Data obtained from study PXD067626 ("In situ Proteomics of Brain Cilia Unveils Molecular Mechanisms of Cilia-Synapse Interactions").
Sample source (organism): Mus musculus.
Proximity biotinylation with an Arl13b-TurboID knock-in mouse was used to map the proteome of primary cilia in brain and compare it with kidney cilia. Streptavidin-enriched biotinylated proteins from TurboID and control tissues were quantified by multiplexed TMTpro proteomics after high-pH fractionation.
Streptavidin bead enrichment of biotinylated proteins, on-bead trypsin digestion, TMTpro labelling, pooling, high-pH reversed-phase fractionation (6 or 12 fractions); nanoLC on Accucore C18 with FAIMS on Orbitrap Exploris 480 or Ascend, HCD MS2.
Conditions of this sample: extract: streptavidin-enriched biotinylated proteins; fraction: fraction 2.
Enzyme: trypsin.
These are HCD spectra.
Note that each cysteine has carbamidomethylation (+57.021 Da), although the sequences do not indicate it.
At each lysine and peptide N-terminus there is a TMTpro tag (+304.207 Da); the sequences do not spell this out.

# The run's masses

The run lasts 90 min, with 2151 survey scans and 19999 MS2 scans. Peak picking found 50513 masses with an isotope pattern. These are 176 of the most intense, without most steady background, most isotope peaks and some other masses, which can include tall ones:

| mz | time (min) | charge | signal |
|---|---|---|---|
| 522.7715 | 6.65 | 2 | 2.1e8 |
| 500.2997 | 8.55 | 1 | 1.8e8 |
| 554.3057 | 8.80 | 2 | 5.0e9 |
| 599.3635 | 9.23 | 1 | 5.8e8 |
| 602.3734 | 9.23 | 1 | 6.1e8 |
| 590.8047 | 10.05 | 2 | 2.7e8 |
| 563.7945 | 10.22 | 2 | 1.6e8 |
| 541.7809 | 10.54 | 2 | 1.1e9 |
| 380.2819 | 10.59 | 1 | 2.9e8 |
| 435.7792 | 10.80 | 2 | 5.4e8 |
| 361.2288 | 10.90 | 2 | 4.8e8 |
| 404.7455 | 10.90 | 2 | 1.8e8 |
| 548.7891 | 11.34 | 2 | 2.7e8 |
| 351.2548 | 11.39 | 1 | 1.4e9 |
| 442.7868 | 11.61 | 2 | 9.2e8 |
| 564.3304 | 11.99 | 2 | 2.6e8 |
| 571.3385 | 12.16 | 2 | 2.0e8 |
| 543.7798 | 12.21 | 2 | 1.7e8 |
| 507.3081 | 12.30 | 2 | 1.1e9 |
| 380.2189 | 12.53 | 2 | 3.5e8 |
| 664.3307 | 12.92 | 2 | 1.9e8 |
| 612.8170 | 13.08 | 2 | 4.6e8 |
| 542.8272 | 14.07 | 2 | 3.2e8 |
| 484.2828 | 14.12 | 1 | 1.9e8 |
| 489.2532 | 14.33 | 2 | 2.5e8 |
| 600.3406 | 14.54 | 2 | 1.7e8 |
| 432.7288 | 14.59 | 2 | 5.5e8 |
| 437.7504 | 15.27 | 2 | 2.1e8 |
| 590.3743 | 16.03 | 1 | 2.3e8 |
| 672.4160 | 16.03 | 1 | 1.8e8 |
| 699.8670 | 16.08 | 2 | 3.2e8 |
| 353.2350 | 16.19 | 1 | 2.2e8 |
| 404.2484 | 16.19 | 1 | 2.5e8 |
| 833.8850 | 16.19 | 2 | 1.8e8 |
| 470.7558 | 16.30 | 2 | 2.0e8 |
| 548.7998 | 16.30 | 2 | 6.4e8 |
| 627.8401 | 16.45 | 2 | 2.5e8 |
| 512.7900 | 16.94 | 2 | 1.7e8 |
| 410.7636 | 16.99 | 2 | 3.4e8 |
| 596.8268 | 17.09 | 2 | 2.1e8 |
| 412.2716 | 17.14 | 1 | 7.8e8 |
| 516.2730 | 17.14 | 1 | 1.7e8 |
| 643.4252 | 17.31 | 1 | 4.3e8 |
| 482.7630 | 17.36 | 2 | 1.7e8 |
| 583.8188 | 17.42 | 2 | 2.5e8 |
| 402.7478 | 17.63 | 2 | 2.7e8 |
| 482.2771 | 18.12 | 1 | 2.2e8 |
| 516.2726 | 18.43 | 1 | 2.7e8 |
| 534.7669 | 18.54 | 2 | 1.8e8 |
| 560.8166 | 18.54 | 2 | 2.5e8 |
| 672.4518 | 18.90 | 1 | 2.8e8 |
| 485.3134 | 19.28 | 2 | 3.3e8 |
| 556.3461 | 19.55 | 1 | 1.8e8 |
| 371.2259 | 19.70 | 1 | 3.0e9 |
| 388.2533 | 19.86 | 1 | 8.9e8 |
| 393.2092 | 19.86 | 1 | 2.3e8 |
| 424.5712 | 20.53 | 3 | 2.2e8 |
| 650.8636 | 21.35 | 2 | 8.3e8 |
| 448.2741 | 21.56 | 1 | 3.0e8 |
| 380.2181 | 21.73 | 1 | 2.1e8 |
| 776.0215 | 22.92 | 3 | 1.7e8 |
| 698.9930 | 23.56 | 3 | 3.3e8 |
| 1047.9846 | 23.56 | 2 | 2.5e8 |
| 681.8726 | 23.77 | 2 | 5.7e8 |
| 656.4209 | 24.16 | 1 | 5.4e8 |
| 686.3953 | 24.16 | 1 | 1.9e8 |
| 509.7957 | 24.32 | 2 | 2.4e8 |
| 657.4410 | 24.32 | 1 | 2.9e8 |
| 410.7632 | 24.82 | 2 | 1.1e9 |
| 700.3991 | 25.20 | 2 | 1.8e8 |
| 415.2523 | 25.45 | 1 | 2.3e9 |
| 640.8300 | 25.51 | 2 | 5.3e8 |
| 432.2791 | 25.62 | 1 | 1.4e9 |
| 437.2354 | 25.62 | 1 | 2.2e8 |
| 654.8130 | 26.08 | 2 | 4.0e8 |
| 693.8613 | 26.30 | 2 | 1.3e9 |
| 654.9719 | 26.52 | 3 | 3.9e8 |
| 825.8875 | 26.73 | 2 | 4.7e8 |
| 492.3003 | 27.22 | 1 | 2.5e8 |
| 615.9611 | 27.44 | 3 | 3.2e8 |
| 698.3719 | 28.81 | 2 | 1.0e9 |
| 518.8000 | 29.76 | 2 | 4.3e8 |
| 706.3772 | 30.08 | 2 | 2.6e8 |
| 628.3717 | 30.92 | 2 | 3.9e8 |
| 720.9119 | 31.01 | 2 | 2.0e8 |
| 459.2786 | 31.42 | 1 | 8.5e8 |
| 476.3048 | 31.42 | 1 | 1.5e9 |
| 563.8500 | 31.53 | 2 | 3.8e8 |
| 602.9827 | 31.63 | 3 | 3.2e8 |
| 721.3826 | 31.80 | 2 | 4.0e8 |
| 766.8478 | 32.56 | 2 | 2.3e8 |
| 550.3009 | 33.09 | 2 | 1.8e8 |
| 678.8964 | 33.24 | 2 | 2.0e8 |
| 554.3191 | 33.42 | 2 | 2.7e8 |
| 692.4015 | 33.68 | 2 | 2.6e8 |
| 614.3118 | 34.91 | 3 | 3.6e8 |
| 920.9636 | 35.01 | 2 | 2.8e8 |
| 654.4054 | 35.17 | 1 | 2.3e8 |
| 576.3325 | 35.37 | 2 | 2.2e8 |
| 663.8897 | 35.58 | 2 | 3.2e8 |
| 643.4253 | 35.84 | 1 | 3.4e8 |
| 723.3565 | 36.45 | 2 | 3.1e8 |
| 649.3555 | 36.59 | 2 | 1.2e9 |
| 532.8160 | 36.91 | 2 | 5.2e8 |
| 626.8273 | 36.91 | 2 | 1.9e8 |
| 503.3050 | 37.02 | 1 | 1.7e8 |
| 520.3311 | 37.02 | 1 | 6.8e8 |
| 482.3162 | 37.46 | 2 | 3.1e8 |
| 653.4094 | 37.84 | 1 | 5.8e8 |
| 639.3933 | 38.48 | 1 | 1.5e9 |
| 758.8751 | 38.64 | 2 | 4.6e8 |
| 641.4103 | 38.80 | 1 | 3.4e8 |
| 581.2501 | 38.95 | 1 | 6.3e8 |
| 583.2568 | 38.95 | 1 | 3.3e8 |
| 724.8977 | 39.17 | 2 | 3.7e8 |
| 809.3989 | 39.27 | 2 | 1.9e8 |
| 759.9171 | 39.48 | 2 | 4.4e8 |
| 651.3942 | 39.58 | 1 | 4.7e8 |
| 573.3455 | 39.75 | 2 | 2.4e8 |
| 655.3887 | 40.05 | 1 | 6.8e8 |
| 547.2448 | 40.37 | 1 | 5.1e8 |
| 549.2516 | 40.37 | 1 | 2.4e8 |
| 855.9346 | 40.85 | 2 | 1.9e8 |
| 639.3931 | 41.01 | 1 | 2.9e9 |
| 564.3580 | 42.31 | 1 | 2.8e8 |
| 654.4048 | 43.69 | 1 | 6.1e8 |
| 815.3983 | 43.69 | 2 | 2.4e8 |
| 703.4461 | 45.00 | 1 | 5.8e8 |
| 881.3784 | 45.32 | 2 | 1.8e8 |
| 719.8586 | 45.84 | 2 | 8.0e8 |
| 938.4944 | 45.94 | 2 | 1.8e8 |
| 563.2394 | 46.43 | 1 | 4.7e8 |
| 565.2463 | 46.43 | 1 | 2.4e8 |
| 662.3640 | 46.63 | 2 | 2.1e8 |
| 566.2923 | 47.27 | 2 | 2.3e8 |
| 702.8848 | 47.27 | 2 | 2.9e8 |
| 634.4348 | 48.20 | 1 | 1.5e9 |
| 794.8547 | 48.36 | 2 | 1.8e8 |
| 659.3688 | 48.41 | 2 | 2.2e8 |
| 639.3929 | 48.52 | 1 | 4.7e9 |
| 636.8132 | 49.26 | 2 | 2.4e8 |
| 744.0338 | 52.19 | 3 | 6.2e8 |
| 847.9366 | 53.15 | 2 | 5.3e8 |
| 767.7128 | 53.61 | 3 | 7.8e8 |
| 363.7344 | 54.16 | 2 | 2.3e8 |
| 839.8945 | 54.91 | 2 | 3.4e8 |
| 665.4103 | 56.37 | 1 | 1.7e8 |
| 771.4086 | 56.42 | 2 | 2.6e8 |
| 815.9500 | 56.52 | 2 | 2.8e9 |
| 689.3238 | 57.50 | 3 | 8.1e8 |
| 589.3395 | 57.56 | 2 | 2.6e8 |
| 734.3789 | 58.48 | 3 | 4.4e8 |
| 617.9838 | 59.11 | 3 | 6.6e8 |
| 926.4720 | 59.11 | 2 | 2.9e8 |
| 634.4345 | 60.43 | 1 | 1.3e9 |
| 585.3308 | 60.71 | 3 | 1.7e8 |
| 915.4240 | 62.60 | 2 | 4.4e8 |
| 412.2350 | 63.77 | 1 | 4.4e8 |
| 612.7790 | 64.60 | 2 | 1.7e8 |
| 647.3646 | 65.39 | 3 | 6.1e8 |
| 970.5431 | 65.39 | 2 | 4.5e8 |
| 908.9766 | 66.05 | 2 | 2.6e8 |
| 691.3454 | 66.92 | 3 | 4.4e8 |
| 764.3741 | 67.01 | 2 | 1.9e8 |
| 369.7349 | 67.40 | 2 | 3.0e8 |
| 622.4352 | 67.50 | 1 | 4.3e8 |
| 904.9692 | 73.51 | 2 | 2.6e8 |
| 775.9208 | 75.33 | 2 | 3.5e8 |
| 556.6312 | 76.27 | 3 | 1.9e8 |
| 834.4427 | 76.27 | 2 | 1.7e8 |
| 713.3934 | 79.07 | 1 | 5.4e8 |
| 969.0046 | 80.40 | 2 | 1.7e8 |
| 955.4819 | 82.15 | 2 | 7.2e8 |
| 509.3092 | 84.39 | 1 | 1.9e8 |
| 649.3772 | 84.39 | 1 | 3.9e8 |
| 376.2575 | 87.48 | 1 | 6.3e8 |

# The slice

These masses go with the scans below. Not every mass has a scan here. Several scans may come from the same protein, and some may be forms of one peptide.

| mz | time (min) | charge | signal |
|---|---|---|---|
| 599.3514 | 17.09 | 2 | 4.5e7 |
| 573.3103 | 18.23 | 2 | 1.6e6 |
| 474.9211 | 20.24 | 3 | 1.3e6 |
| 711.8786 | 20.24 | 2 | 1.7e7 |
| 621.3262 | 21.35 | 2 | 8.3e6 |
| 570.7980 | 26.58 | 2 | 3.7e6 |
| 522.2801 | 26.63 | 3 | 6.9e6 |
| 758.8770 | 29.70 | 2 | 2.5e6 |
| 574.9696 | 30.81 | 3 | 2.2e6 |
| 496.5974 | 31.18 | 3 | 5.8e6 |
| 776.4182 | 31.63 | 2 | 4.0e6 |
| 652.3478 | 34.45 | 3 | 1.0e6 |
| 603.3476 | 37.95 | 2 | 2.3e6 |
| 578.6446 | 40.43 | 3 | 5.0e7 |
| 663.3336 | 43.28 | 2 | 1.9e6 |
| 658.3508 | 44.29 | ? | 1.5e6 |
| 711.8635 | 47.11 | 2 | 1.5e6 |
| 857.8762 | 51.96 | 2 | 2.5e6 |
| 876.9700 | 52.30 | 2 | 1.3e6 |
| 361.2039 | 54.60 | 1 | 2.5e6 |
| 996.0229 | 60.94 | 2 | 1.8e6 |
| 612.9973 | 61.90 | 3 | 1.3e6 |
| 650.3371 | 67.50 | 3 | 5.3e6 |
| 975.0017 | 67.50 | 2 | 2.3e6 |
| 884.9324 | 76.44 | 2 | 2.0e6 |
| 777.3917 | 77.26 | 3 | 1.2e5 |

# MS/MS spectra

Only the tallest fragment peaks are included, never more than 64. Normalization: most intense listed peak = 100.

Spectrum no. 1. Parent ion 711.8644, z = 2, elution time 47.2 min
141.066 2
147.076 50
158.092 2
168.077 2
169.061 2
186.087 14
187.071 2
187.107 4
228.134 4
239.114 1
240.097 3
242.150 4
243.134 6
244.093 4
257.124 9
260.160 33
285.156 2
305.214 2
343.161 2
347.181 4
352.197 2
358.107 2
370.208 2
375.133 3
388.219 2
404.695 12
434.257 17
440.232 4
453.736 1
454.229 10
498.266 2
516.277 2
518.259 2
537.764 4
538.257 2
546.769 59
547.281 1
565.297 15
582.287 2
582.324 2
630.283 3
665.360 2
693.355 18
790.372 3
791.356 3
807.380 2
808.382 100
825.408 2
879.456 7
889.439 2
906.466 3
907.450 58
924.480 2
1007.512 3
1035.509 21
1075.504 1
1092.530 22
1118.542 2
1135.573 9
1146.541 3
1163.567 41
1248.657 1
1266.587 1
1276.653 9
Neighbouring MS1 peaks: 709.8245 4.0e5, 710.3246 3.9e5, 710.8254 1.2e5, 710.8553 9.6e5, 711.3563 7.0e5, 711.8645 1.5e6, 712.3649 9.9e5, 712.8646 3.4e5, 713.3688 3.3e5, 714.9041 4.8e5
Candidates, best first:
  EMQDVQGALQ (99%)
Protein: UDP-N-acetylglucosamine--peptide N-acetylglucosaminyltransferase 110 kDa subunit (Ogt, Q8CGY8)
Peak identities: 147.08 is y1, 260.16 is y2, 388.22 is y4, 516.28 is y5, 434.26 is b1, 565.30 is b2, 693.36 is b3, 808.38 is b4, 907.45 is b5, 1035.51 is b6, 1092.53 is b7, 1163.57 is b8, 1276.65 is b9, 242.15 is y2-H2O, 243.13 is y2-NH3, 370.21 is y4-H2O, 547.28 is b2-H2O, 790.37 is b4-H2O, 791.36 is b4-NH3, 889.44 is b5-H2O, 1075.50 is b7-NH3, 1146.54 is b8-NH3, 665.36 is a3, 879.46 is a5, 1007.51 is a6, 1135.57 is a8, 1248.66 is a9, 158.09 is int. QG-CO, 186.09 is int. QG, 228.13 is int. VQ, 244.09 is int. QD, 257.12 is int. QGA, 285.16 is int. VQG, 343.16 is int. QDV, 375.13 is int. MQD, 305.21 is tag ion

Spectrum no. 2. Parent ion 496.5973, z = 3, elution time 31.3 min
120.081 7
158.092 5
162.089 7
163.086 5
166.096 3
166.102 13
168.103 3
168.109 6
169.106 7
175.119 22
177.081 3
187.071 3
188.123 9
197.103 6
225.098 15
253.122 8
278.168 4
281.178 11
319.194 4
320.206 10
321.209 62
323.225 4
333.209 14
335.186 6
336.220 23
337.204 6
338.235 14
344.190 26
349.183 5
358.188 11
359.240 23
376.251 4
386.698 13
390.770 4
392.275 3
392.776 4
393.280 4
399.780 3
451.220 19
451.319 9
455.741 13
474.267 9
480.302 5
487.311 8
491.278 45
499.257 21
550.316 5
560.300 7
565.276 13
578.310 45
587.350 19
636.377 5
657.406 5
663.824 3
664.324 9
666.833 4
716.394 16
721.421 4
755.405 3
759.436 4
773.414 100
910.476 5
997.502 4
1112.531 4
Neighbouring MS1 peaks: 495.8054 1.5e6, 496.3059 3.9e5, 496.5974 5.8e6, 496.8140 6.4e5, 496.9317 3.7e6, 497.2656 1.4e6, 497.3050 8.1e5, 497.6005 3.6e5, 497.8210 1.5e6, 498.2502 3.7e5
Candidates, best first:
  ADSHGELDLAR (99%)
Protein: Acyl-coenzyme A thioesterase 1 (Acot1, O55137) (or a close relative)
Peak identities: 175.12 is y1, 359.24 is y3, 474.27 is y4, 587.35 is y5, 716.39 is y6, 773.41 is y7, 910.48 is y8, 455.74 is y8(2+), 997.50 is y9, 499.26 is y9(2+), 1112.53 is y10, 376.25 is b1, 491.28 is b2, 578.31 is b3, 358.19 is b4(2+), 386.70 is b5(2+), 451.22 is b6(2+), 565.28 is b8(2+), 158.09 is y1-NH3, 755.41 is y7-H2O, 560.30 is b3-H2O, 349.18 is b4-H2O(2+), 550.32 is a3, 187.07 is int. GE, 197.10 is int. SH-CO, 225.10 is int. SH

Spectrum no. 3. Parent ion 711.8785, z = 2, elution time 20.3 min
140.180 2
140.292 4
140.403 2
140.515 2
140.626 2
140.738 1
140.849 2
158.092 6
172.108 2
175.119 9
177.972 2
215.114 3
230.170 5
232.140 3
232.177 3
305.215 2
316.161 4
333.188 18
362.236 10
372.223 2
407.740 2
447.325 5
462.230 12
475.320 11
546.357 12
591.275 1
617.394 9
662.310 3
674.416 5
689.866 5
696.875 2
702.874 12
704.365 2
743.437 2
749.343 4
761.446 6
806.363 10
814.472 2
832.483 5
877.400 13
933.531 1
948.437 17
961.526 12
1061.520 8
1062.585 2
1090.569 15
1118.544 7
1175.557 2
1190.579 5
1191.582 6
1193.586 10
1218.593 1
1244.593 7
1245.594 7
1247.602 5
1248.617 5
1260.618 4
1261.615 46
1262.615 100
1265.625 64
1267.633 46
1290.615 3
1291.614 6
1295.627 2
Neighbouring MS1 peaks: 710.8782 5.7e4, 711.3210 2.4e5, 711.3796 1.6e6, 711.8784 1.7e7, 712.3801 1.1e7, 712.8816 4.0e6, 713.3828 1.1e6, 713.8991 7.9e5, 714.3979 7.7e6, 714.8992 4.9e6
Candidates, best first:
  GLAAGSAEETGR (99%)
Protein: LanC-like protein 2 (Lancl2, Q9JJK2)
Peak identities: 175.12 is y1, 232.14 is y2, 333.19 is y3, 462.23 is y4, 591.28 is y5, 662.31 is y6, 749.34 is y7, 806.36 is y8, 877.40 is y9, 948.44 is y10, 1061.52 is y11, 362.24 is b1, 475.32 is b2, 546.36 is b3, 617.39 is b4, 674.42 is b5, 761.45 is b6, 832.48 is b7, 961.53 is b8, 1090.57 is b9, 158.09 is y1-NH3, 215.11 is y2-NH3, 316.16 is y3-NH3, 743.44 is b6-H2O, 814.47 is b7-H2O, 447.33 is a2, 933.53 is a8, 702.87 is precursor-H2O(2+), 305.22 is tag ion

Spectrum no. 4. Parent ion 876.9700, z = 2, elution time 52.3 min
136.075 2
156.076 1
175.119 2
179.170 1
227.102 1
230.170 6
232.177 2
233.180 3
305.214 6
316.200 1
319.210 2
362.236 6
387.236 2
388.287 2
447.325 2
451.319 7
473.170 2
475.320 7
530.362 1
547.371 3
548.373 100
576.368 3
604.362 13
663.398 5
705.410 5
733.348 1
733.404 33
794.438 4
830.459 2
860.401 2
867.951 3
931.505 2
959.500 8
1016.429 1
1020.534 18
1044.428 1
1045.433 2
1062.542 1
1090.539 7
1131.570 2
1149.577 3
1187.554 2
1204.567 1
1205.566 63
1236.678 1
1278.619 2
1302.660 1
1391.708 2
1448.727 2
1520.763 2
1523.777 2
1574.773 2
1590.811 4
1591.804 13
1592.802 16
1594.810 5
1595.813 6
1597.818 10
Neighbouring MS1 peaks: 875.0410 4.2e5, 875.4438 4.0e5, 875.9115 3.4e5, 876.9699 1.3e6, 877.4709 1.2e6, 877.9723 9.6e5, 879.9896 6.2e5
Candidates, best first:
  GLEEPEMDPK (99%)
Protein: Heterogeneous nuclear ribonucleoprotein U-like protein 2 (Hnrnpul2, Q00PI9)
Peak identities: 451.32 is y1, 548.37 is y2, 663.40 is y3, 794.44 is y4, 1020.53 is y6, 1149.58 is y7, 1278.62 is y8, 1391.71 is y9, 362.24 is b1, 475.32 is b2, 604.36 is b3, 733.40 is b4, 830.46 is b5, 959.50 is b6, 1090.54 is b7, 1205.57 is b8, 530.36 is y2-H2O, 1131.57 is y7-H2O, 1187.55 is b8-H2O, 447.33 is a2, 576.37 is a3, 705.41 is a4, 931.51 is a6, 1062.54 is a7, 227.10 is int. EP, 473.17 is int. PEMD, 305.21 is tag ion

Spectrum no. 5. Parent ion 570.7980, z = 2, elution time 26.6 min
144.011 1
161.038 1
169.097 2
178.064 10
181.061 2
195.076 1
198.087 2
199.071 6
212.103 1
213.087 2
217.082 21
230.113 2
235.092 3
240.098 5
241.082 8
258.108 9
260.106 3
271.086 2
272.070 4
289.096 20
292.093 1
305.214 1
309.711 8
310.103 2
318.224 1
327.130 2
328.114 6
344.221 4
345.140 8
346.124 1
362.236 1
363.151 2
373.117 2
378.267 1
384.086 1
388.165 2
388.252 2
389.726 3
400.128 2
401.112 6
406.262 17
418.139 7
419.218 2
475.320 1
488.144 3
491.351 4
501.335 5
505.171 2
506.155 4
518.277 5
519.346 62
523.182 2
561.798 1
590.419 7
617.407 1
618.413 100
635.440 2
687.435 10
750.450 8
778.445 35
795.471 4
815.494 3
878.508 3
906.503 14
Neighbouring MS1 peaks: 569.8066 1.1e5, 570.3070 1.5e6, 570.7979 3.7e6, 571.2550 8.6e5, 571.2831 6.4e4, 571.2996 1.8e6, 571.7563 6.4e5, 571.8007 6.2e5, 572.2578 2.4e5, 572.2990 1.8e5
Candidates, best first:
  TIVCQES (98%)
Protein: LanC-like protein 2 (Lancl2, Q9JJK2)
Peak identities: 235.09 is y2, 363.15 is y3, 523.18 is y4, 406.26 is b1, 519.35 is b2, 618.41 is b3, 778.45 is b4, 906.50 is b5, 217.08 is y2-H2O, 345.14 is y3-H2O, 346.12 is y3-NH3, 505.17 is y4-H2O, 506.16 is y4-NH3, 501.34 is b2-H2O, 378.27 is a1, 491.35 is a2, 590.42 is a3, 750.45 is a4, 878.51 is a5, 561.80 is precursor-H2O(2+), 230.11 is int. QE-CO, 240.10 is int. QE-H2O, 258.11 is int. QE, 260.11 is int. VC, 289.10 is int. CQ, 388.17 is int. VCQ, 400.13 is int. CQE-H2O, 418.14 is int. CQE, 305.21 is tag ion

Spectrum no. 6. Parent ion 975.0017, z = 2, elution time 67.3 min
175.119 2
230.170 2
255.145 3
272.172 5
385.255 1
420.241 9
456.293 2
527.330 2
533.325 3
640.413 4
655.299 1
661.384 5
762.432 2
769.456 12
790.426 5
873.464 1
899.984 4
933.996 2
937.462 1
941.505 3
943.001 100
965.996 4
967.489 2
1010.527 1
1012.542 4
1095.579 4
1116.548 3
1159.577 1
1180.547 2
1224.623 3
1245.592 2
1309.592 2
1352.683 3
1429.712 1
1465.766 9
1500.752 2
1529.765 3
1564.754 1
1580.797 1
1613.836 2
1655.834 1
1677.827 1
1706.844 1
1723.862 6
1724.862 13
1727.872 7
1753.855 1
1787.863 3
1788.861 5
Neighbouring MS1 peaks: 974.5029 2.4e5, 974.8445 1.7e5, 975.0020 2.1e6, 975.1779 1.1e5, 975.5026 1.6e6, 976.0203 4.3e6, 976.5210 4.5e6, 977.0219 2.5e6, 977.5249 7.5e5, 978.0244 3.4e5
Candidates, best first:
  DLQEM(+15.99)AGDEIAALPR (99%)
Protein: Small ribosomal subunit protein uS14m (Mrps14, Q9CR88)
Peak identities: 175.12 is y1, 272.17 is y2, 385.26 is y3, 456.29 is y4, 527.33 is y5, 640.41 is y6, 769.46 is y7, 941.51 is y9, 1012.54 is y10, 1159.58 is y11, 1529.77 is y14, 420.24 is b1, 533.33 is b2, 661.38 is b3, 790.43 is b4, 937.46 is b5, 1180.55 is b8, 1309.59 is b9, 1564.75 is b12, 1677.83 is b13, 255.15 is y2-NH3, 1095.58 is y11-CH4SO, 1224.62 is y12-CH4SO, 1352.68 is y13-CH4SO, 1465.77 is y14-CH4SO, 873.46 is b5-CH4SO, 1116.55 is b8-CH4SO, 1245.59 is b9-CH4SO, 1429.71 is b11-CH4SO, 1500.75 is b12-CH4SO, 1613.84 is b13-CH4SO, 762.43 is a4, 943.00 is precursor-CH4SO(2+), 966.00 is precursor-H2O(2+)

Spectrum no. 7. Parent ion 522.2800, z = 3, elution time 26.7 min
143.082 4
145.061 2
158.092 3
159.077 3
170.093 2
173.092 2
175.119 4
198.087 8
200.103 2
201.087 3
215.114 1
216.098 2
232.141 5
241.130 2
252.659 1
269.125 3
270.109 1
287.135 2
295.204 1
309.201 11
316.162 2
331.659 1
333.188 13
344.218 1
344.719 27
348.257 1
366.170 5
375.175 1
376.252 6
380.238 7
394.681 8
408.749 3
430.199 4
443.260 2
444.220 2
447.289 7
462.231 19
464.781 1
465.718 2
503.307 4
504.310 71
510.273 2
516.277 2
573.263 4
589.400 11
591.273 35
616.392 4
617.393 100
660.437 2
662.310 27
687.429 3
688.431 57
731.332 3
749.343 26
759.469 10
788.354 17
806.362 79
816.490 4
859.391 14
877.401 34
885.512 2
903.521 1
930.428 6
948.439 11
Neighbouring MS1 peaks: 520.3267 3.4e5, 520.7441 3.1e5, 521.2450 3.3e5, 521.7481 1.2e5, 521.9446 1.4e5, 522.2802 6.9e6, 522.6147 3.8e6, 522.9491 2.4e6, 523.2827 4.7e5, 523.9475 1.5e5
Against scan 3, the neutral mass is about 142.08 Da heavier. The peaks in common include scan 3's y3, y4, y5, y6, y7, y8, y9 and y10. Shifted by that mass: scan 3's b1 to 504.31 (b3 here), b2 to 617.39 (b4 here), b3 to 688.43 (b5 here), b4 to 759.47 (b6 here), b5 to 816.49 (b7 here).
Candidates, best first:
  AAGLAAGSAEETGR (99%)
Protein: LanC-like protein 2 (Lancl2, Q9JJK2)
Peak identities: 175.12 is y1, 232.14 is y2, 333.19 is y3, 462.23 is y4, 591.27 is y5, 662.31 is y6, 331.66 is y6(2+), 749.34 is y7, 375.18 is y7(2+), 806.36 is y8, 877.40 is y9, 948.44 is y10, 376.25 is b1, 447.29 is b2, 504.31 is b3, 617.39 is b4, 688.43 is b5, 759.47 is b6, 816.49 is b7, 903.52 is b8, 158.09 is y1-NH3, 215.11 is y2-NH3, 316.16 is y3-NH3, 444.22 is y4-H2O, 573.26 is y5-H2O, 287.14 is y5-H2O(2+), 731.33 is y7-H2O, 366.17 is y7-H2O(2+), 788.35 is y8-H2O, 394.68 is y8-H2O(2+), 859.39 is y9-H2O, 430.20 is y9-H2O(2+), 930.43 is y10-H2O, 465.72 is y10-H2O(2+), 885.51 is b8-H2O, 348.26 is a1, 589.40 is a4, 660.44 is a5, 516.28 is precursor-H2O(3+), 143.08 is int. AA, 145.06 is int. GS, 159.08 is int. SA, 173.09 is int. AE-CO, 198.09 is int. AGS-H2O, 200.10 is int. AAG, 201.09 is int. AE, 216.10 is int. AGS

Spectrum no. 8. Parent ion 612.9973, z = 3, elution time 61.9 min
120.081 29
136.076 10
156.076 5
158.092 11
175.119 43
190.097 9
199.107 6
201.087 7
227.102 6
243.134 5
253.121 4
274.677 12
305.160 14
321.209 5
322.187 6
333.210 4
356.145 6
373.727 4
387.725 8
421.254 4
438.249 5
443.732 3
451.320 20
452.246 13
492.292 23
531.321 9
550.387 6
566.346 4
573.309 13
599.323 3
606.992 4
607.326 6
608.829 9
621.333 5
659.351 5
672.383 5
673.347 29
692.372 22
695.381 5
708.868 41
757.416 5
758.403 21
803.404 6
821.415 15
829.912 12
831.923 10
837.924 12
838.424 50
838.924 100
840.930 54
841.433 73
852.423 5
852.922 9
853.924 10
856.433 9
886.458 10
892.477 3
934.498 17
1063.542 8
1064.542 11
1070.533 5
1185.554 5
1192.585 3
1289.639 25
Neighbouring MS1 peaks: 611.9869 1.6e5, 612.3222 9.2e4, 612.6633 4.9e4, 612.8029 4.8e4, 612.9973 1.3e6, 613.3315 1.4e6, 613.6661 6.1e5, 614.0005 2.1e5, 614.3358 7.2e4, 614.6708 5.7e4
Candidates, best first:
  SRPEELEAEAVFR (99%)
Protein: Dihydropyrimidinase-related protein 3 (Dpysl3, Q62188) (or a close relative)
Peak identities: 175.12 is y1, 322.19 is y2, 421.25 is y3, 492.29 is y4, 621.33 is y5, 692.37 is y6, 821.42 is y7, 934.50 is y8, 1063.54 is y9, 1192.59 is y10, 1289.64 is y11, 274.68 is b2(2+), 387.73 is b4(2+), 452.25 is b5(2+), 573.31 is b7(2+), 608.83 is b8(2+), 673.35 is b9(2+), 708.87 is b10(2+), 758.40 is b11(2+), 158.09 is y1-NH3, 305.16 is y2-NH3, 803.40 is y7-H2O, 531.32 is b2-NH3, 757.42 is b4-NH3, 886.46 is b5-NH3, 443.73 is b5-NH3(2+), 606.99 is precursor-H2O(3+), 607.33 is precursor-NH3(3+), 199.11 is int. PE-CO, 201.09 is int. EA, 227.10 is int. PE, 243.13 is int. EL, 356.15 is int. PEE, 120.08 is Imm-F

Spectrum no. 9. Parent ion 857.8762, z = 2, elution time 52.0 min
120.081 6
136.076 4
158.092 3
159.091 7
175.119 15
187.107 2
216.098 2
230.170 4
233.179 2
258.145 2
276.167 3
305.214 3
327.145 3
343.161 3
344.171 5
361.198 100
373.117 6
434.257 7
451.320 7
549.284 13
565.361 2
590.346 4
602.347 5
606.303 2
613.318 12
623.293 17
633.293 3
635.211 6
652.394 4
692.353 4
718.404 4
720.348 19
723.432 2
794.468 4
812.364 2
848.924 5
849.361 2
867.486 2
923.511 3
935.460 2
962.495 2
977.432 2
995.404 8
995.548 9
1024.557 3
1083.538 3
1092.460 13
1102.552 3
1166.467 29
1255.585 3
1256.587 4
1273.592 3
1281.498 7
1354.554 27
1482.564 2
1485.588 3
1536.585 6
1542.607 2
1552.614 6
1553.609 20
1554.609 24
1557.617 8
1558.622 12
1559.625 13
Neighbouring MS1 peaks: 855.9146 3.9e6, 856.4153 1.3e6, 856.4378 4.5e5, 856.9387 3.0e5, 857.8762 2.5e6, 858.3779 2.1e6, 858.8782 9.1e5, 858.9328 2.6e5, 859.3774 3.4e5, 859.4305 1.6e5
Candidates, best first:
  EDGNPCDFDWR (99%)
Protein: Thioredoxin-related transmembrane protein 2 (Tmx2, Q9D710)
Peak identities: 175.12 is y1, 361.20 is y2, 623.29 is y4, 995.40 is y7, 1166.47 is y9, 1281.50 is y10, 434.26 is b1, 549.28 is b2, 606.30 is b3, 720.35 is b4, 977.43 is b6, 1092.46 is b7, 1354.55 is b9, 158.09 is y1-NH3, 344.17 is y2-NH3, 692.35 is a4, 849.36 is precursor-NH3(2+), 373.12 is int. PCD, 635.21 is int. PCDFD, 120.08 is Imm-F, 159.09 is Imm-W, 305.21 is tag ion

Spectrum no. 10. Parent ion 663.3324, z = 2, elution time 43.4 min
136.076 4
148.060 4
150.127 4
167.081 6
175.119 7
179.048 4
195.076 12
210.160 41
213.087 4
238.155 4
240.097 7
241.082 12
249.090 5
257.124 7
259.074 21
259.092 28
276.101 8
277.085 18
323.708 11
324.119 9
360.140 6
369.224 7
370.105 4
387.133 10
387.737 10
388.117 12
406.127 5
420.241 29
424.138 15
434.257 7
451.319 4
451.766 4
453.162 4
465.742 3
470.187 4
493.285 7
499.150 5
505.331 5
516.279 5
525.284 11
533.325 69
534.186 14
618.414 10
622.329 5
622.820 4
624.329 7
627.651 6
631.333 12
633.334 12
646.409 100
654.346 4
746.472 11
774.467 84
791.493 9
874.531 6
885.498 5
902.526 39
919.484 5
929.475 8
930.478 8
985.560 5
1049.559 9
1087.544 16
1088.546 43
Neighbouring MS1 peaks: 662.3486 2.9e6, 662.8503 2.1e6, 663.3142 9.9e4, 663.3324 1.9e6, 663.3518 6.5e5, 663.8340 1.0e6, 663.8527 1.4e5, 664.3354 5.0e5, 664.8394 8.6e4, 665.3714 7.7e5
Candidates, best first:
  DLLQQM(+15.99)EE (99%)
Protein: LanC-like protein 2 (Lancl2, Q9JJK2)
Peak identities: 148.06 is y1, 424.14 is y3, 420.24 is b1, 533.33 is b2, 646.41 is b3, 774.47 is b4, 902.53 is b5, 1049.56 is b6, 259.09 is y2-H2O, 360.14 is y3-CH4SO, 406.13 is y3-H2O, 534.19 is y4-H2O, 885.50 is b5-NH3, 985.56 is b6-CH4SO, 505.33 is a2, 618.41 is a3, 746.47 is a4, 874.53 is a5, 631.33 is precursor-CH4SO(2+), 249.09 is int. M(+15.99)E-CO, 257.12 is int. QQ, 259.07 is int. M(+15.99)E-H2O, 276.10 is int. QM(+15.99), 277.09 is int. M(+15.99)E

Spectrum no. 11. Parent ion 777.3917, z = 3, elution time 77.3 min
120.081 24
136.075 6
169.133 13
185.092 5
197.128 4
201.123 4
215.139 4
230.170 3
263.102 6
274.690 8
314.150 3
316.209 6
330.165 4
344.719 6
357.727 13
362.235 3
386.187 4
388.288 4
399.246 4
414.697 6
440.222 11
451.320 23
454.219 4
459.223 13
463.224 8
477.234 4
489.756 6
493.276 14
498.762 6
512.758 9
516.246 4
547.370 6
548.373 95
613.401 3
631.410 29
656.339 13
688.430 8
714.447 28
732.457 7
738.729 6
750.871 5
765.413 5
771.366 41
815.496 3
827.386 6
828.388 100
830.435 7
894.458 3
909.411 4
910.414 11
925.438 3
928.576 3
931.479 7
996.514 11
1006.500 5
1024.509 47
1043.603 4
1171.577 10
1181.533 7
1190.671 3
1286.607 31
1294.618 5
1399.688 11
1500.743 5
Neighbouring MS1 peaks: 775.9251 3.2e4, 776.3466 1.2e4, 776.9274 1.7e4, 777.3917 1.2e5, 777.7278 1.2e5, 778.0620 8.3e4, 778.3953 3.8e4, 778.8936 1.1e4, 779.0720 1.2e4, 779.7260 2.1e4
Candidates, best first:
  GMYDGPVFDLTTT(+79.97)PK (99%)
Protein: Dihydropyrimidinase-related protein 3 (Dpysl3, Q62188)
Peak identities: 451.32 is y1, 548.37 is y2, 274.69 is y2(2+), 830.44 is y4, 931.48 is y5, 362.24 is b1, 493.28 is b2, 656.34 is b3, 771.37 is b4, 828.39 is b5, 925.44 is b6, 1024.51 is b7, 1171.58 is b8, 1286.61 is b9, 1399.69 is b10, 1500.74 is b11, 631.41 is y3-H3PO4, 316.21 is y3-H3PO4(2+), 732.46 is y4-H3PO4, 1006.50 is b7-H2O, 996.51 is a7, 169.13 is int. PV-CO, 197.13 is int. PV, 215.14 is int. LT, 263.10 is int. FD, 330.17 is int. DLT, 459.22 is int. PVFD, 477.23 is int. FDLT, 120.08 is Imm-F, 136.08 is Imm-Y

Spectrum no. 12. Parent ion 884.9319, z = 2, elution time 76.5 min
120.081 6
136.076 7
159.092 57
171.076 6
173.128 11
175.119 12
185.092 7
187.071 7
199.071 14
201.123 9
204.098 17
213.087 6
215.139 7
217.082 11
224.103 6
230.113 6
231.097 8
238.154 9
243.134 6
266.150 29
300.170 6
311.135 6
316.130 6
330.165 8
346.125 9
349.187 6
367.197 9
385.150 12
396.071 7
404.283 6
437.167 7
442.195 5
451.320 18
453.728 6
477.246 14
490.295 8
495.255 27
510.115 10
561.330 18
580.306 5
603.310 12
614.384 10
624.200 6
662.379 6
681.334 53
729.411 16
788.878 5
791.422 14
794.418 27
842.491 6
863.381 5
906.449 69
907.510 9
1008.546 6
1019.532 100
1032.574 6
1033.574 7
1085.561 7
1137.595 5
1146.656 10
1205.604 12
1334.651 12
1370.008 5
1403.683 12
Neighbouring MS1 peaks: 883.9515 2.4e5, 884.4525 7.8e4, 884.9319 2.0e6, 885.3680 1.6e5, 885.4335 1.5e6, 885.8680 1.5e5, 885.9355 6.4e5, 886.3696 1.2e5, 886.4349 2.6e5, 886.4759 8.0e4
Candidates, best first:
  NAATEDLWESLES (99%)
Protein: Puromycin-sensitive aminopeptidase (Npepps, Q11011)
Peak identities: 490.30 is b2, 561.33 is b3, 662.38 is b4, 791.42 is b5, 906.45 is b6, 1019.53 is b7, 1205.60 is b8, 1334.65 is b9, 217.08 is y2-H2O, 330.17 is y3-H2O, 1403.68 is b10-H2O, 346.13 is int. TED, 159.09 is Imm-W

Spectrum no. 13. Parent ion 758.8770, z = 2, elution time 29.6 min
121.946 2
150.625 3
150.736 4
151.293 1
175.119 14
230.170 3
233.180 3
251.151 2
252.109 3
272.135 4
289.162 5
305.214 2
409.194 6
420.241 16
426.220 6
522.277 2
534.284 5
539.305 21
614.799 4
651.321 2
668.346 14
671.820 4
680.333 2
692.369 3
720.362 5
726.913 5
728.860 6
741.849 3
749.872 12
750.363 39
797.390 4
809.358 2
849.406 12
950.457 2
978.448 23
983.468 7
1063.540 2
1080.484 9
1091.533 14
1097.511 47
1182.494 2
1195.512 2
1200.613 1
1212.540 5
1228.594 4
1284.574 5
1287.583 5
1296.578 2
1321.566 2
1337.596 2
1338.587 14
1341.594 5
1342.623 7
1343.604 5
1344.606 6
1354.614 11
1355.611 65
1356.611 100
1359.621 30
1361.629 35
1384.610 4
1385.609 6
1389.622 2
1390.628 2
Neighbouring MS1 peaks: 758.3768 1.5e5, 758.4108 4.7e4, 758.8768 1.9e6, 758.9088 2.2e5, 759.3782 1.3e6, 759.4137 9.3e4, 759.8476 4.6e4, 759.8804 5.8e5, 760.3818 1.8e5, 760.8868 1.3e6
Candidates, best first:
  DNWEELHNR (99%)
Protein: Puromycin-sensitive aminopeptidase (Npepps, Q11011)
Peak identities: 175.12 is y1, 289.16 is y2, 426.22 is y3, 539.31 is y4, 668.35 is y5, 797.39 is y6, 983.47 is y7, 1097.51 is y8, 420.24 is b1, 534.28 is b2, 720.36 is b3, 849.41 is b4, 978.45 is b5, 1091.53 is b6, 1228.59 is b7, 614.80 is b7(2+), 1342.62 is b8, 671.82 is b8(2+), 272.14 is y2-NH3, 409.19 is y3-NH3, 522.28 is y4-NH3, 651.32 is y5-NH3, 1080.48 is y8-NH3, 692.37 is a3, 950.46 is a5, 1063.54 is a6, 749.87 is precursor-H2O(2+), 750.36 is precursor-NH3(2+), 251.15 is int. LH, 252.11 is int. HN, 305.21 is tag ion

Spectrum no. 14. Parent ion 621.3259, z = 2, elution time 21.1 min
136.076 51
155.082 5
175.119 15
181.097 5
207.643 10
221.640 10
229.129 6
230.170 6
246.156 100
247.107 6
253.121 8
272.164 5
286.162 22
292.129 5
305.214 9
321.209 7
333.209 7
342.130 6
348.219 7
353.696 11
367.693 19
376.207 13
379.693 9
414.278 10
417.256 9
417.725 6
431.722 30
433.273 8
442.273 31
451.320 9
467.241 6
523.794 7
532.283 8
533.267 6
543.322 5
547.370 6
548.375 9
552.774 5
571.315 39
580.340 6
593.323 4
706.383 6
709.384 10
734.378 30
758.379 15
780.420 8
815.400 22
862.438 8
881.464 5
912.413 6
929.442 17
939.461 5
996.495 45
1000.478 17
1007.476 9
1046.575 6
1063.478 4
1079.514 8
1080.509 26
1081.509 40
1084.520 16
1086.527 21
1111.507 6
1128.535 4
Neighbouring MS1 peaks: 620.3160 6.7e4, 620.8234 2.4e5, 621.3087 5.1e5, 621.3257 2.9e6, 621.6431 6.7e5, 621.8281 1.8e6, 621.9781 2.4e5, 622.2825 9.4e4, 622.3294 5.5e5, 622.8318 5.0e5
Candidates, best first:
  QFEATDAR (99%)
Protein: Puromycin-sensitive aminopeptidase (Npepps, Q11011)
Peak identities: 175.12 is y1, 246.16 is y2, 533.27 is y5, 433.27 is b1, 580.34 is b2, 709.38 is b3, 780.42 is b4, 881.46 is b5, 996.50 is b6, 229.13 is y2-NH3, 305.21 is tag ion

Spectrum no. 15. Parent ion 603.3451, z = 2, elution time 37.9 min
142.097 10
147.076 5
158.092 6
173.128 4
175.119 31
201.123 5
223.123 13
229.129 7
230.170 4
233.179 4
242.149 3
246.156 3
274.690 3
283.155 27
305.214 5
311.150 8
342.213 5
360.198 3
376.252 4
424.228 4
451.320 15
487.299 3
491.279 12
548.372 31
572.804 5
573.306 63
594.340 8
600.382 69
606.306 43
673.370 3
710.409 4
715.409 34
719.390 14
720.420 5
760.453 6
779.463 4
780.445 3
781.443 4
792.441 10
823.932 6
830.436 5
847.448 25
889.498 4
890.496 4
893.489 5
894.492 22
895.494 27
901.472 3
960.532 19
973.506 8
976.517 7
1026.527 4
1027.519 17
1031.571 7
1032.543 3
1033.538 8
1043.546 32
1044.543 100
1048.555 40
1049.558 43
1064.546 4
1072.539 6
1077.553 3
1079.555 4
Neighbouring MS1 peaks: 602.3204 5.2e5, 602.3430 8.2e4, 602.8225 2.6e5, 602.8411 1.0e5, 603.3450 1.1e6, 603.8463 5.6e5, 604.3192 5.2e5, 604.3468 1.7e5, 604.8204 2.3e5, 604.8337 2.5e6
Candidates, best first:
  ADDLQLAR (99%)
Protein: Proline-rich transmembrane protein 3 (Prrt3, Q6PE13)
Peak identities: 175.12 is y1, 246.16 is y2, 487.30 is y4, 600.38 is y5, 715.41 is y6, 830.44 is y7, 376.25 is b1, 491.28 is b2, 606.31 is b3, 719.39 is b4, 847.45 is b5, 960.53 is b6, 1031.57 is b7, 158.09 is y1-NH3, 229.13 is y2-NH3, 342.21 is y3-NH3, 594.34 is precursor-H2O(2+), 305.21 is tag ion

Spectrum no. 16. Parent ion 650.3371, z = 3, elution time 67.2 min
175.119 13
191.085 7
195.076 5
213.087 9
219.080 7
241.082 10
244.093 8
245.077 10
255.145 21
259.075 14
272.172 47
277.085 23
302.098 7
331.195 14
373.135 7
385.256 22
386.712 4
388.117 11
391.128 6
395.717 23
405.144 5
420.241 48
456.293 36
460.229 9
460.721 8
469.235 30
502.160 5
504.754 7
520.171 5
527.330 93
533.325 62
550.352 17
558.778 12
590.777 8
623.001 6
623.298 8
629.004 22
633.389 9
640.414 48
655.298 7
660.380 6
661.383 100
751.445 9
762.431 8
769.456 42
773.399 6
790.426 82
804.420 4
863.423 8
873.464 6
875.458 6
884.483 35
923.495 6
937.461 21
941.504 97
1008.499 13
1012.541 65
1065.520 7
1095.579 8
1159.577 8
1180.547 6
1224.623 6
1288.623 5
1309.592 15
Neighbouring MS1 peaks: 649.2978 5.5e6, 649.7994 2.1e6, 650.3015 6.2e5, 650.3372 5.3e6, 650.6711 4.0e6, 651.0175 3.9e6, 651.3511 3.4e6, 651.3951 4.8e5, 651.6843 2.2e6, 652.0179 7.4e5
The same neutral mass as scan 6, in a different charge state and at about the same time. Recurring here: scan 6's y3, y4, y5, y6, y7, y9, y10 and y11.
Candidates, best first:
  DLQEM(+15.99)AGDEIAALPR (99%)
Protein: Small ribosomal subunit protein uS14m (Mrps14, Q9CR88)
Peak identities: 175.12 is y1, 272.17 is y2, 385.26 is y3, 456.29 is y4, 527.33 is y5, 640.41 is y6, 769.46 is y7, 884.48 is y8, 941.50 is y9, 1012.54 is y10, 1159.58 is y11, 1288.62 is y12, 420.24 is b1, 533.33 is b2, 661.38 is b3, 790.43 is b4, 937.46 is b5, 1008.50 is b6, 1065.52 is b7, 1180.55 is b8, 1309.59 is b9, 255.15 is y2-NH3, 751.45 is y7-H2O, 923.50 is y9-H2O, 1095.58 is y11-CH4SO, 1224.62 is y12-CH4SO, 773.40 is b4-NH3, 873.46 is b5-CH4SO, 633.39 is a3, 762.43 is a4, 629.00 is precursor-CH4SO(3+), 191.09 is int. M(+15.99)A-CO, 219.08 is int. M(+15.99)A, 244.09 is int. AGD, 245.08 is int. DE, 259.08 is int. EM(+15.99)-H2O, 277.09 is int. EM(+15.99), 302.10 is int. GDE, 373.14 is int. AGDE, 391.13 is int. M(+15.99)AGD, 405.14 is int. QEM(+15.99)

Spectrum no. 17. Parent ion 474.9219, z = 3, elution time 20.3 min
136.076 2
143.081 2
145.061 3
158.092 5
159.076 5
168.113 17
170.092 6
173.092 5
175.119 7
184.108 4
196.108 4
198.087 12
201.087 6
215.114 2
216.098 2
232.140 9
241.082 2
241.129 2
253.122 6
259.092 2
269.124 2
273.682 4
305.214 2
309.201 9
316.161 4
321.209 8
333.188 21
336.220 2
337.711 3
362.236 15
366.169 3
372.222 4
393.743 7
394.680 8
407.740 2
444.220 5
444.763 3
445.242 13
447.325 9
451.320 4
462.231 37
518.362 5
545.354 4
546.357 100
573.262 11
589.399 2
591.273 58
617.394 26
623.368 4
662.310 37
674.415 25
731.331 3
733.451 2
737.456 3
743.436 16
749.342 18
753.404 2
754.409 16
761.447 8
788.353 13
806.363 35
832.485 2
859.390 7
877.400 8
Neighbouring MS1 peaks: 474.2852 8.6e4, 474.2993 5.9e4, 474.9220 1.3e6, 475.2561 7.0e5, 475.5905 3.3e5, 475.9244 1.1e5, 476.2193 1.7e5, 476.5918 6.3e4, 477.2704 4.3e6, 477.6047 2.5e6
The same neutral mass as scan 3, at another charge and at about the same time. The peaks in common include that scan's y2, y3, y4, y5, y6, y7, y8 and y9.
Candidates, best first:
  GLAAGSAEETGR (99%)
Protein: LanC-like protein 2 (Lancl2, Q9JJK2)
Peak identities: 175.12 is y1, 232.14 is y2, 333.19 is y3, 462.23 is y4, 591.27 is y5, 662.31 is y6, 749.34 is y7, 806.36 is y8, 877.40 is y9, 362.24 is b1, 546.36 is b3, 617.39 is b4, 674.42 is b5, 761.45 is b6, 832.49 is b7, 158.09 is y1-NH3, 215.11 is y2-NH3, 316.16 is y3-NH3, 444.22 is y4-H2O, 573.26 is y5-H2O, 731.33 is y7-H2O, 366.17 is y7-H2O(2+), 788.35 is y8-H2O, 394.68 is y8-H2O(2+), 859.39 is y9-H2O, 743.44 is b6-H2O, 447.33 is a2, 518.36 is a3, 589.40 is a4, 733.45 is a6, 143.08 is int. AA, 145.06 is int. GS, 159.08 is int. SA, 173.09 is int. AE-CO, 198.09 is int. AGS-H2O, 201.09 is int. AE, 216.10 is int. AGS, 241.08 is int. EE-H2O, 259.09 is int. EE, 305.21 is tag ion

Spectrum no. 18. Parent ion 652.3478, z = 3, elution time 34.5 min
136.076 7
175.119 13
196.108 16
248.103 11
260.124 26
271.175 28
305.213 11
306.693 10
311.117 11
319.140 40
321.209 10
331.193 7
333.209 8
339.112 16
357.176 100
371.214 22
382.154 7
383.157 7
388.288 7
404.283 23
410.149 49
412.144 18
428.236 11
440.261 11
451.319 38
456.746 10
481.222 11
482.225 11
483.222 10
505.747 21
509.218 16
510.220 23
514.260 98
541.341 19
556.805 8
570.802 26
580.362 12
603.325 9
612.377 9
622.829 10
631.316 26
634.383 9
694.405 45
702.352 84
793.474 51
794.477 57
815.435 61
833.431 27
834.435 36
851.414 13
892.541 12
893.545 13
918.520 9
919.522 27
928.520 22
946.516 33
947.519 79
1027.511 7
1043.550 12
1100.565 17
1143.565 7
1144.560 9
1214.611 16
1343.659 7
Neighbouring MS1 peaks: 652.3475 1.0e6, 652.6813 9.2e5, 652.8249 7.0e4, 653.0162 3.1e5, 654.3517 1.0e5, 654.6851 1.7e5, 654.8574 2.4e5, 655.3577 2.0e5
Candidates, best first:
  VHAENGDIIAQEQAR (99%)
Protein: Dihydropyrimidinase-related protein 3 (Dpysl3, Q62188)
Peak identities: 175.12 is y1, 631.32 is y5, 702.35 is y6, 815.44 is y7, 928.52 is y8, 1043.55 is y9, 1100.57 is y10, 1214.61 is y11, 1343.66 is y12, 404.28 is b1, 541.34 is b2, 271.18 is b2(2+), 612.38 is b3, 306.69 is b3(2+), 371.21 is b4(2+), 428.24 is b5(2+), 456.75 is b6(2+), 1027.51 is b7, 514.26 is b7(2+), 570.80 is b8(2+), 505.75 is b7-NH3(2+), 305.21 is tag ion

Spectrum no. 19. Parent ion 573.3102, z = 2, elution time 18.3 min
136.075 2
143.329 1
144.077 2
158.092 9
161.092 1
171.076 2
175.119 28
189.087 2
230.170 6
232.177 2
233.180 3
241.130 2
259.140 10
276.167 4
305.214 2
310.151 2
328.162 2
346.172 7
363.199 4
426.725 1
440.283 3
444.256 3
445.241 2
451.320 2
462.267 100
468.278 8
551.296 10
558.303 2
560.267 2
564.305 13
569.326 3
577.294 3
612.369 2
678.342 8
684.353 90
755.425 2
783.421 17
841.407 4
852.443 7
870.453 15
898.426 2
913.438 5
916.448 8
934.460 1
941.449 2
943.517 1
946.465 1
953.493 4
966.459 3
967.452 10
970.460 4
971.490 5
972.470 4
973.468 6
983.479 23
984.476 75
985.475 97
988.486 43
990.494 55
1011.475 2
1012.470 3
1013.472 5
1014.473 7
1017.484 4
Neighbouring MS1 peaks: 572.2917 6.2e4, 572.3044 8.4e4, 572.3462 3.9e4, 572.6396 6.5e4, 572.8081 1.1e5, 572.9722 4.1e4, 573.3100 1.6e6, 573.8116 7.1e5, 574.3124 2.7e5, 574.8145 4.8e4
Candidates, best first:
  YTDVSTR (99%)
Protein: Thioredoxin-related transmembrane protein 2 (Tmx2, Q9D710)
Peak identities: 175.12 is y1, 276.17 is y2, 363.20 is y3, 462.27 is y4, 577.29 is y5, 678.34 is y6, 468.28 is b1, 569.33 is b2, 684.35 is b3, 783.42 is b4, 870.45 is b5, 158.09 is y1-NH3, 259.14 is y2-NH3, 346.17 is y3-NH3, 444.26 is y4-H2O, 445.24 is y4-NH3, 560.27 is y5-NH3, 852.44 is b5-H2O, 953.49 is b6-H2O, 440.28 is a1, 755.43 is a4, 564.31 is precursor-H2O(2+), 161.09 is int. ST-CO, 171.08 is int. ST-H2O, 189.09 is int. ST, 136.08 is Imm-Y, 305.21 is tag ion

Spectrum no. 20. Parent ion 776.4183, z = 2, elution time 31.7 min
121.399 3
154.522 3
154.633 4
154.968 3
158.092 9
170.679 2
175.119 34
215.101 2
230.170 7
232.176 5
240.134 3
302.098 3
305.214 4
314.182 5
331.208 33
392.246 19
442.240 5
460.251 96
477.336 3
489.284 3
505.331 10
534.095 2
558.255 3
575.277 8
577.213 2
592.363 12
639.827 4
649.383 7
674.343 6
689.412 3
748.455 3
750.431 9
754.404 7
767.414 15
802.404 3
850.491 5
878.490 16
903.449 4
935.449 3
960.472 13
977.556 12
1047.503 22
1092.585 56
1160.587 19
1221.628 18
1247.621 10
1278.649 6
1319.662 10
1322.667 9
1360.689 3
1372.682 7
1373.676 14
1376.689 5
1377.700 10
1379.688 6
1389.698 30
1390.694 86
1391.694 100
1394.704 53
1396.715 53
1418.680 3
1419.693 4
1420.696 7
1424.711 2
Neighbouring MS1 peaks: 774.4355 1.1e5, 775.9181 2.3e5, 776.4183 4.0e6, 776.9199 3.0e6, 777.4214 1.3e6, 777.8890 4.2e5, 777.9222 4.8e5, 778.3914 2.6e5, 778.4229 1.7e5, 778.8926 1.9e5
Candidates, best first:
  SLSGTQVDEGVR (99%)
Protein: Dihydropyrimidinase-related protein 3 (Dpysl3, Q62188)
Peak identities: 175.12 is y1, 331.21 is y3, 460.25 is y4, 575.28 is y5, 674.34 is y6, 802.40 is y7, 903.45 is y8, 960.47 is y9, 1047.50 is y10, 1160.59 is y11, 392.25 is b1, 505.33 is b2, 592.36 is b3, 649.38 is b4, 750.43 is b5, 878.49 is b6, 977.56 is b7, 1092.59 is b8, 1221.63 is b9, 1278.65 is b10, 158.09 is y1-NH3, 314.18 is y3-NH3, 442.24 is y4-H2O, 558.26 is y5-NH3, 1360.69 is b11-NH3, 477.34 is a2, 850.49 is a6, 767.41 is precursor-H2O(2+), 215.10 is int. VD, 302.10 is int. DEG, 305.21 is tag ion

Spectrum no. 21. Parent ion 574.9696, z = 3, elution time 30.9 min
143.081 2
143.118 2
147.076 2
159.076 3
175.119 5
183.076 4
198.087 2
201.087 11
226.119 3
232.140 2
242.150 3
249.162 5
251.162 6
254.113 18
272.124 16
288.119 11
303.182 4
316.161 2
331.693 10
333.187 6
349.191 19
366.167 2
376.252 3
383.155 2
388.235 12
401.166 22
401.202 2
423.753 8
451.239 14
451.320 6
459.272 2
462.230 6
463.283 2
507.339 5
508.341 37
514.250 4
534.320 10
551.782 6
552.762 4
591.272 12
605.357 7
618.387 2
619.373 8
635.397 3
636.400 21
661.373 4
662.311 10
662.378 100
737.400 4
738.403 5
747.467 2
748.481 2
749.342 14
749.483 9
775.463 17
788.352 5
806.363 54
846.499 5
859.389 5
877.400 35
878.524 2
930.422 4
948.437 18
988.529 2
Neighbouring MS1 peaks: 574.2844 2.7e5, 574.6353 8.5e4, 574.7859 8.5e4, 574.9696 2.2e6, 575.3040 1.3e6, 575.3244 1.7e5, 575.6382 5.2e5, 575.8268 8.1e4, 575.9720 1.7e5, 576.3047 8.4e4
Against scan 7, the neutral mass is about 158.07 Da heavier. Recurring here: scan 7's y3, y4, y5, y6, y7, y8, y9 and y10. Shifted by that mass: scan 7's b2 to 605.36 (b4 here), b3 to 662.38 (b5 here), b4 to 775.46 (b6 here), b5 to 846.50 (b7 here).
Candidates, best first:
  ASAAGLAAGSAEETGR (99%)
Protein: LanC-like protein 2 (Lancl2, Q9JJK2)
Peak identities: 175.12 is y1, 232.14 is y2, 333.19 is y3, 462.23 is y4, 591.27 is y5, 662.31 is y6, 749.34 is y7, 806.36 is y8, 877.40 is y9, 948.44 is y10, 376.25 is b1, 463.28 is b2, 534.32 is b3, 605.36 is b4, 662.38 is b5, 775.46 is b6, 846.50 is b7, 316.16 is y3-NH3, 366.17 is y7-H2O(2+), 788.35 is y8-H2O, 859.39 is y9-H2O, 930.42 is y10-H2O, 747.47 is a6, 143.08 is int. AA, 159.08 is int. SA, 183.08 is int. AE-H2O, 201.09 is int. AE, 242.15 is int. AGL, 288.12 is int. SAE

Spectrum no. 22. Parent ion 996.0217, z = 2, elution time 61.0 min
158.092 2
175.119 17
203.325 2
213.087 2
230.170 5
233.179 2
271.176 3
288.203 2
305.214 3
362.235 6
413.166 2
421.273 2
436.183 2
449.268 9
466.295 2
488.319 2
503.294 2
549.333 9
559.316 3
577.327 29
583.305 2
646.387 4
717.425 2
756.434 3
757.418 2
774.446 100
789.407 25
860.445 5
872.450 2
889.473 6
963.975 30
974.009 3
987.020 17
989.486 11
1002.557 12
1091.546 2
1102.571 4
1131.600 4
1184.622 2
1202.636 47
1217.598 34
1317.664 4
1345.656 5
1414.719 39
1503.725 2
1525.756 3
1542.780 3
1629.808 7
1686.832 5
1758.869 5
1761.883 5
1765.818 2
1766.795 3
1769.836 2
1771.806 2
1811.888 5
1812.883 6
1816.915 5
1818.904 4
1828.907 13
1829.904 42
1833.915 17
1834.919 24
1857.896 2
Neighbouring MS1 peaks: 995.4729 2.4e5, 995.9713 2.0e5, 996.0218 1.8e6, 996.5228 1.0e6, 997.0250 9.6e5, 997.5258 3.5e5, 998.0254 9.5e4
Candidates, best first:
  GSQPDAELDGAGTSLLR (99%)
Protein: Proline-rich transmembrane protein 3 (Prrt3, Q6PE13)
Peak identities: 175.12 is y1, 288.20 is y2, 488.32 is y4, 646.39 is y6, 717.43 is y7, 774.45 is y8, 889.47 is y9, 1002.56 is y10, 1131.60 is y11, 1202.64 is y12, 1317.66 is y13, 1414.72 is y14, 1542.78 is y15, 1629.81 is y16, 362.24 is b1, 449.27 is b2, 577.33 is b3, 789.41 is b5, 860.45 is b6, 989.49 is b7, 1102.57 is b8, 1217.60 is b9, 1345.66 is b11, 1503.73 is b13, 1816.92 is b16, 158.09 is y1-NH3, 271.18 is y2-NH3, 756.43 is y8-H2O, 757.42 is y8-NH3, 872.45 is y9-NH3, 1184.62 is y12-H2O, 1525.76 is y15-NH3, 559.32 is b3-H2O, 421.27 is a2, 549.33 is a3, 987.02 is precursor-H2O(2+), 213.09 is int. PD, 413.17 is int. PDAE, 305.21 is tag ion

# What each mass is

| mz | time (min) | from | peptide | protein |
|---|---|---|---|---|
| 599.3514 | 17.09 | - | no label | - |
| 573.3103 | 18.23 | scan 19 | YTDVSTR | Tmx2 |
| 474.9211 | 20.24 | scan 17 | GLAAGSAEETGR | Lancl2 |
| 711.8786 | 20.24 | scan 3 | GLAAGSAEETGR | Lancl2 |
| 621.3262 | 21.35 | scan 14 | QFEATDAR | Npepps |
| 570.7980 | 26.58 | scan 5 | TIVCQES | Lancl2 |
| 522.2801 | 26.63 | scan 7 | AAGLAAGSAEETGR | Lancl2 |
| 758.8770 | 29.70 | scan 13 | DNWEELHNR | Npepps |
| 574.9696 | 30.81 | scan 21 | ASAAGLAAGSAEETGR | Lancl2 |
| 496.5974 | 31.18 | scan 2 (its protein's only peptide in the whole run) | ADSHGELDLAR | Acot1 (or a close relative) (rests on one peptide) |
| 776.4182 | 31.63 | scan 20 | SLSGTQVDEGVR | Dpysl3 |
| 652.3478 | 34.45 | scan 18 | VHAENGDIIAQEQAR | Dpysl3 |
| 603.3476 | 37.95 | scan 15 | ADDLQLAR | Prrt3 |
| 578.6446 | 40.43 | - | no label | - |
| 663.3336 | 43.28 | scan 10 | DLLQQM(+15.99)EE | Lancl2 |
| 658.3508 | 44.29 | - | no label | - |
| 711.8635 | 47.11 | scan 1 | EMQDVQGALQ | Ogt |
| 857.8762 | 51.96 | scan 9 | EDGNPCDFDWR | Tmx2 |
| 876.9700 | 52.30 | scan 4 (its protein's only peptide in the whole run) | GLEEPEMDPK | Hnrnpul2 (rests on one peptide) |
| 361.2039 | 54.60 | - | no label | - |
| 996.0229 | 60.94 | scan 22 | GSQPDAELDGAGTSLLR | Prrt3 |
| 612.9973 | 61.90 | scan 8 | SRPEELEAEAVFR | Dpysl3 (or a close relative) |
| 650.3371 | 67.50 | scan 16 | DLQEM(+15.99)AGDEIAALPR | Mrps14 |
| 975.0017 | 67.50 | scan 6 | DLQEM(+15.99)AGDEIAALPR | Mrps14 |
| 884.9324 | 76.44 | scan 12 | NAATEDLWESLES | Npepps |
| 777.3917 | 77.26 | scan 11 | GMYDGPVFDLTTT(+79.97)PK | Dpysl3 |

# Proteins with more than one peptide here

- Scans 3, 5, 7, 10, 17 and 21: 5 peptides of LanC-like protein 2 (Lancl2, Q9JJK2). These scans cover residues 34-49, 83-90 and 184-190 of its 450 residues.
- Scans 8, 11, 18 and 20: 4 peptides of Dihydropyrimidinase-related protein 3 (Dpysl3, Q62188). These scans cover residues 197-211, 226-238, 497-511 and 539-550 of its 570 residues. 1 of the peptides could also come from a close relative.
- Scans 9 and 19: 2 peptides of Thioredoxin-related transmembrane protein 2 (Tmx2, Q9D710). These scans cover residues 54-64 and 199-205 of its 295 residues.
- Scans 12, 13 and 14: 3 peptides of Puromycin-sensitive aminopeptidase (Npepps, Q11011). These scans cover residues 179-186, 473-485 and 834-842 of its 920 residues.
- Scans 15 and 22: 2 peptides of Proline-rich transmembrane protein 3 (Prrt3, Q6PE13). These scans cover residues 103-110 and 844-860 of its 971 residues.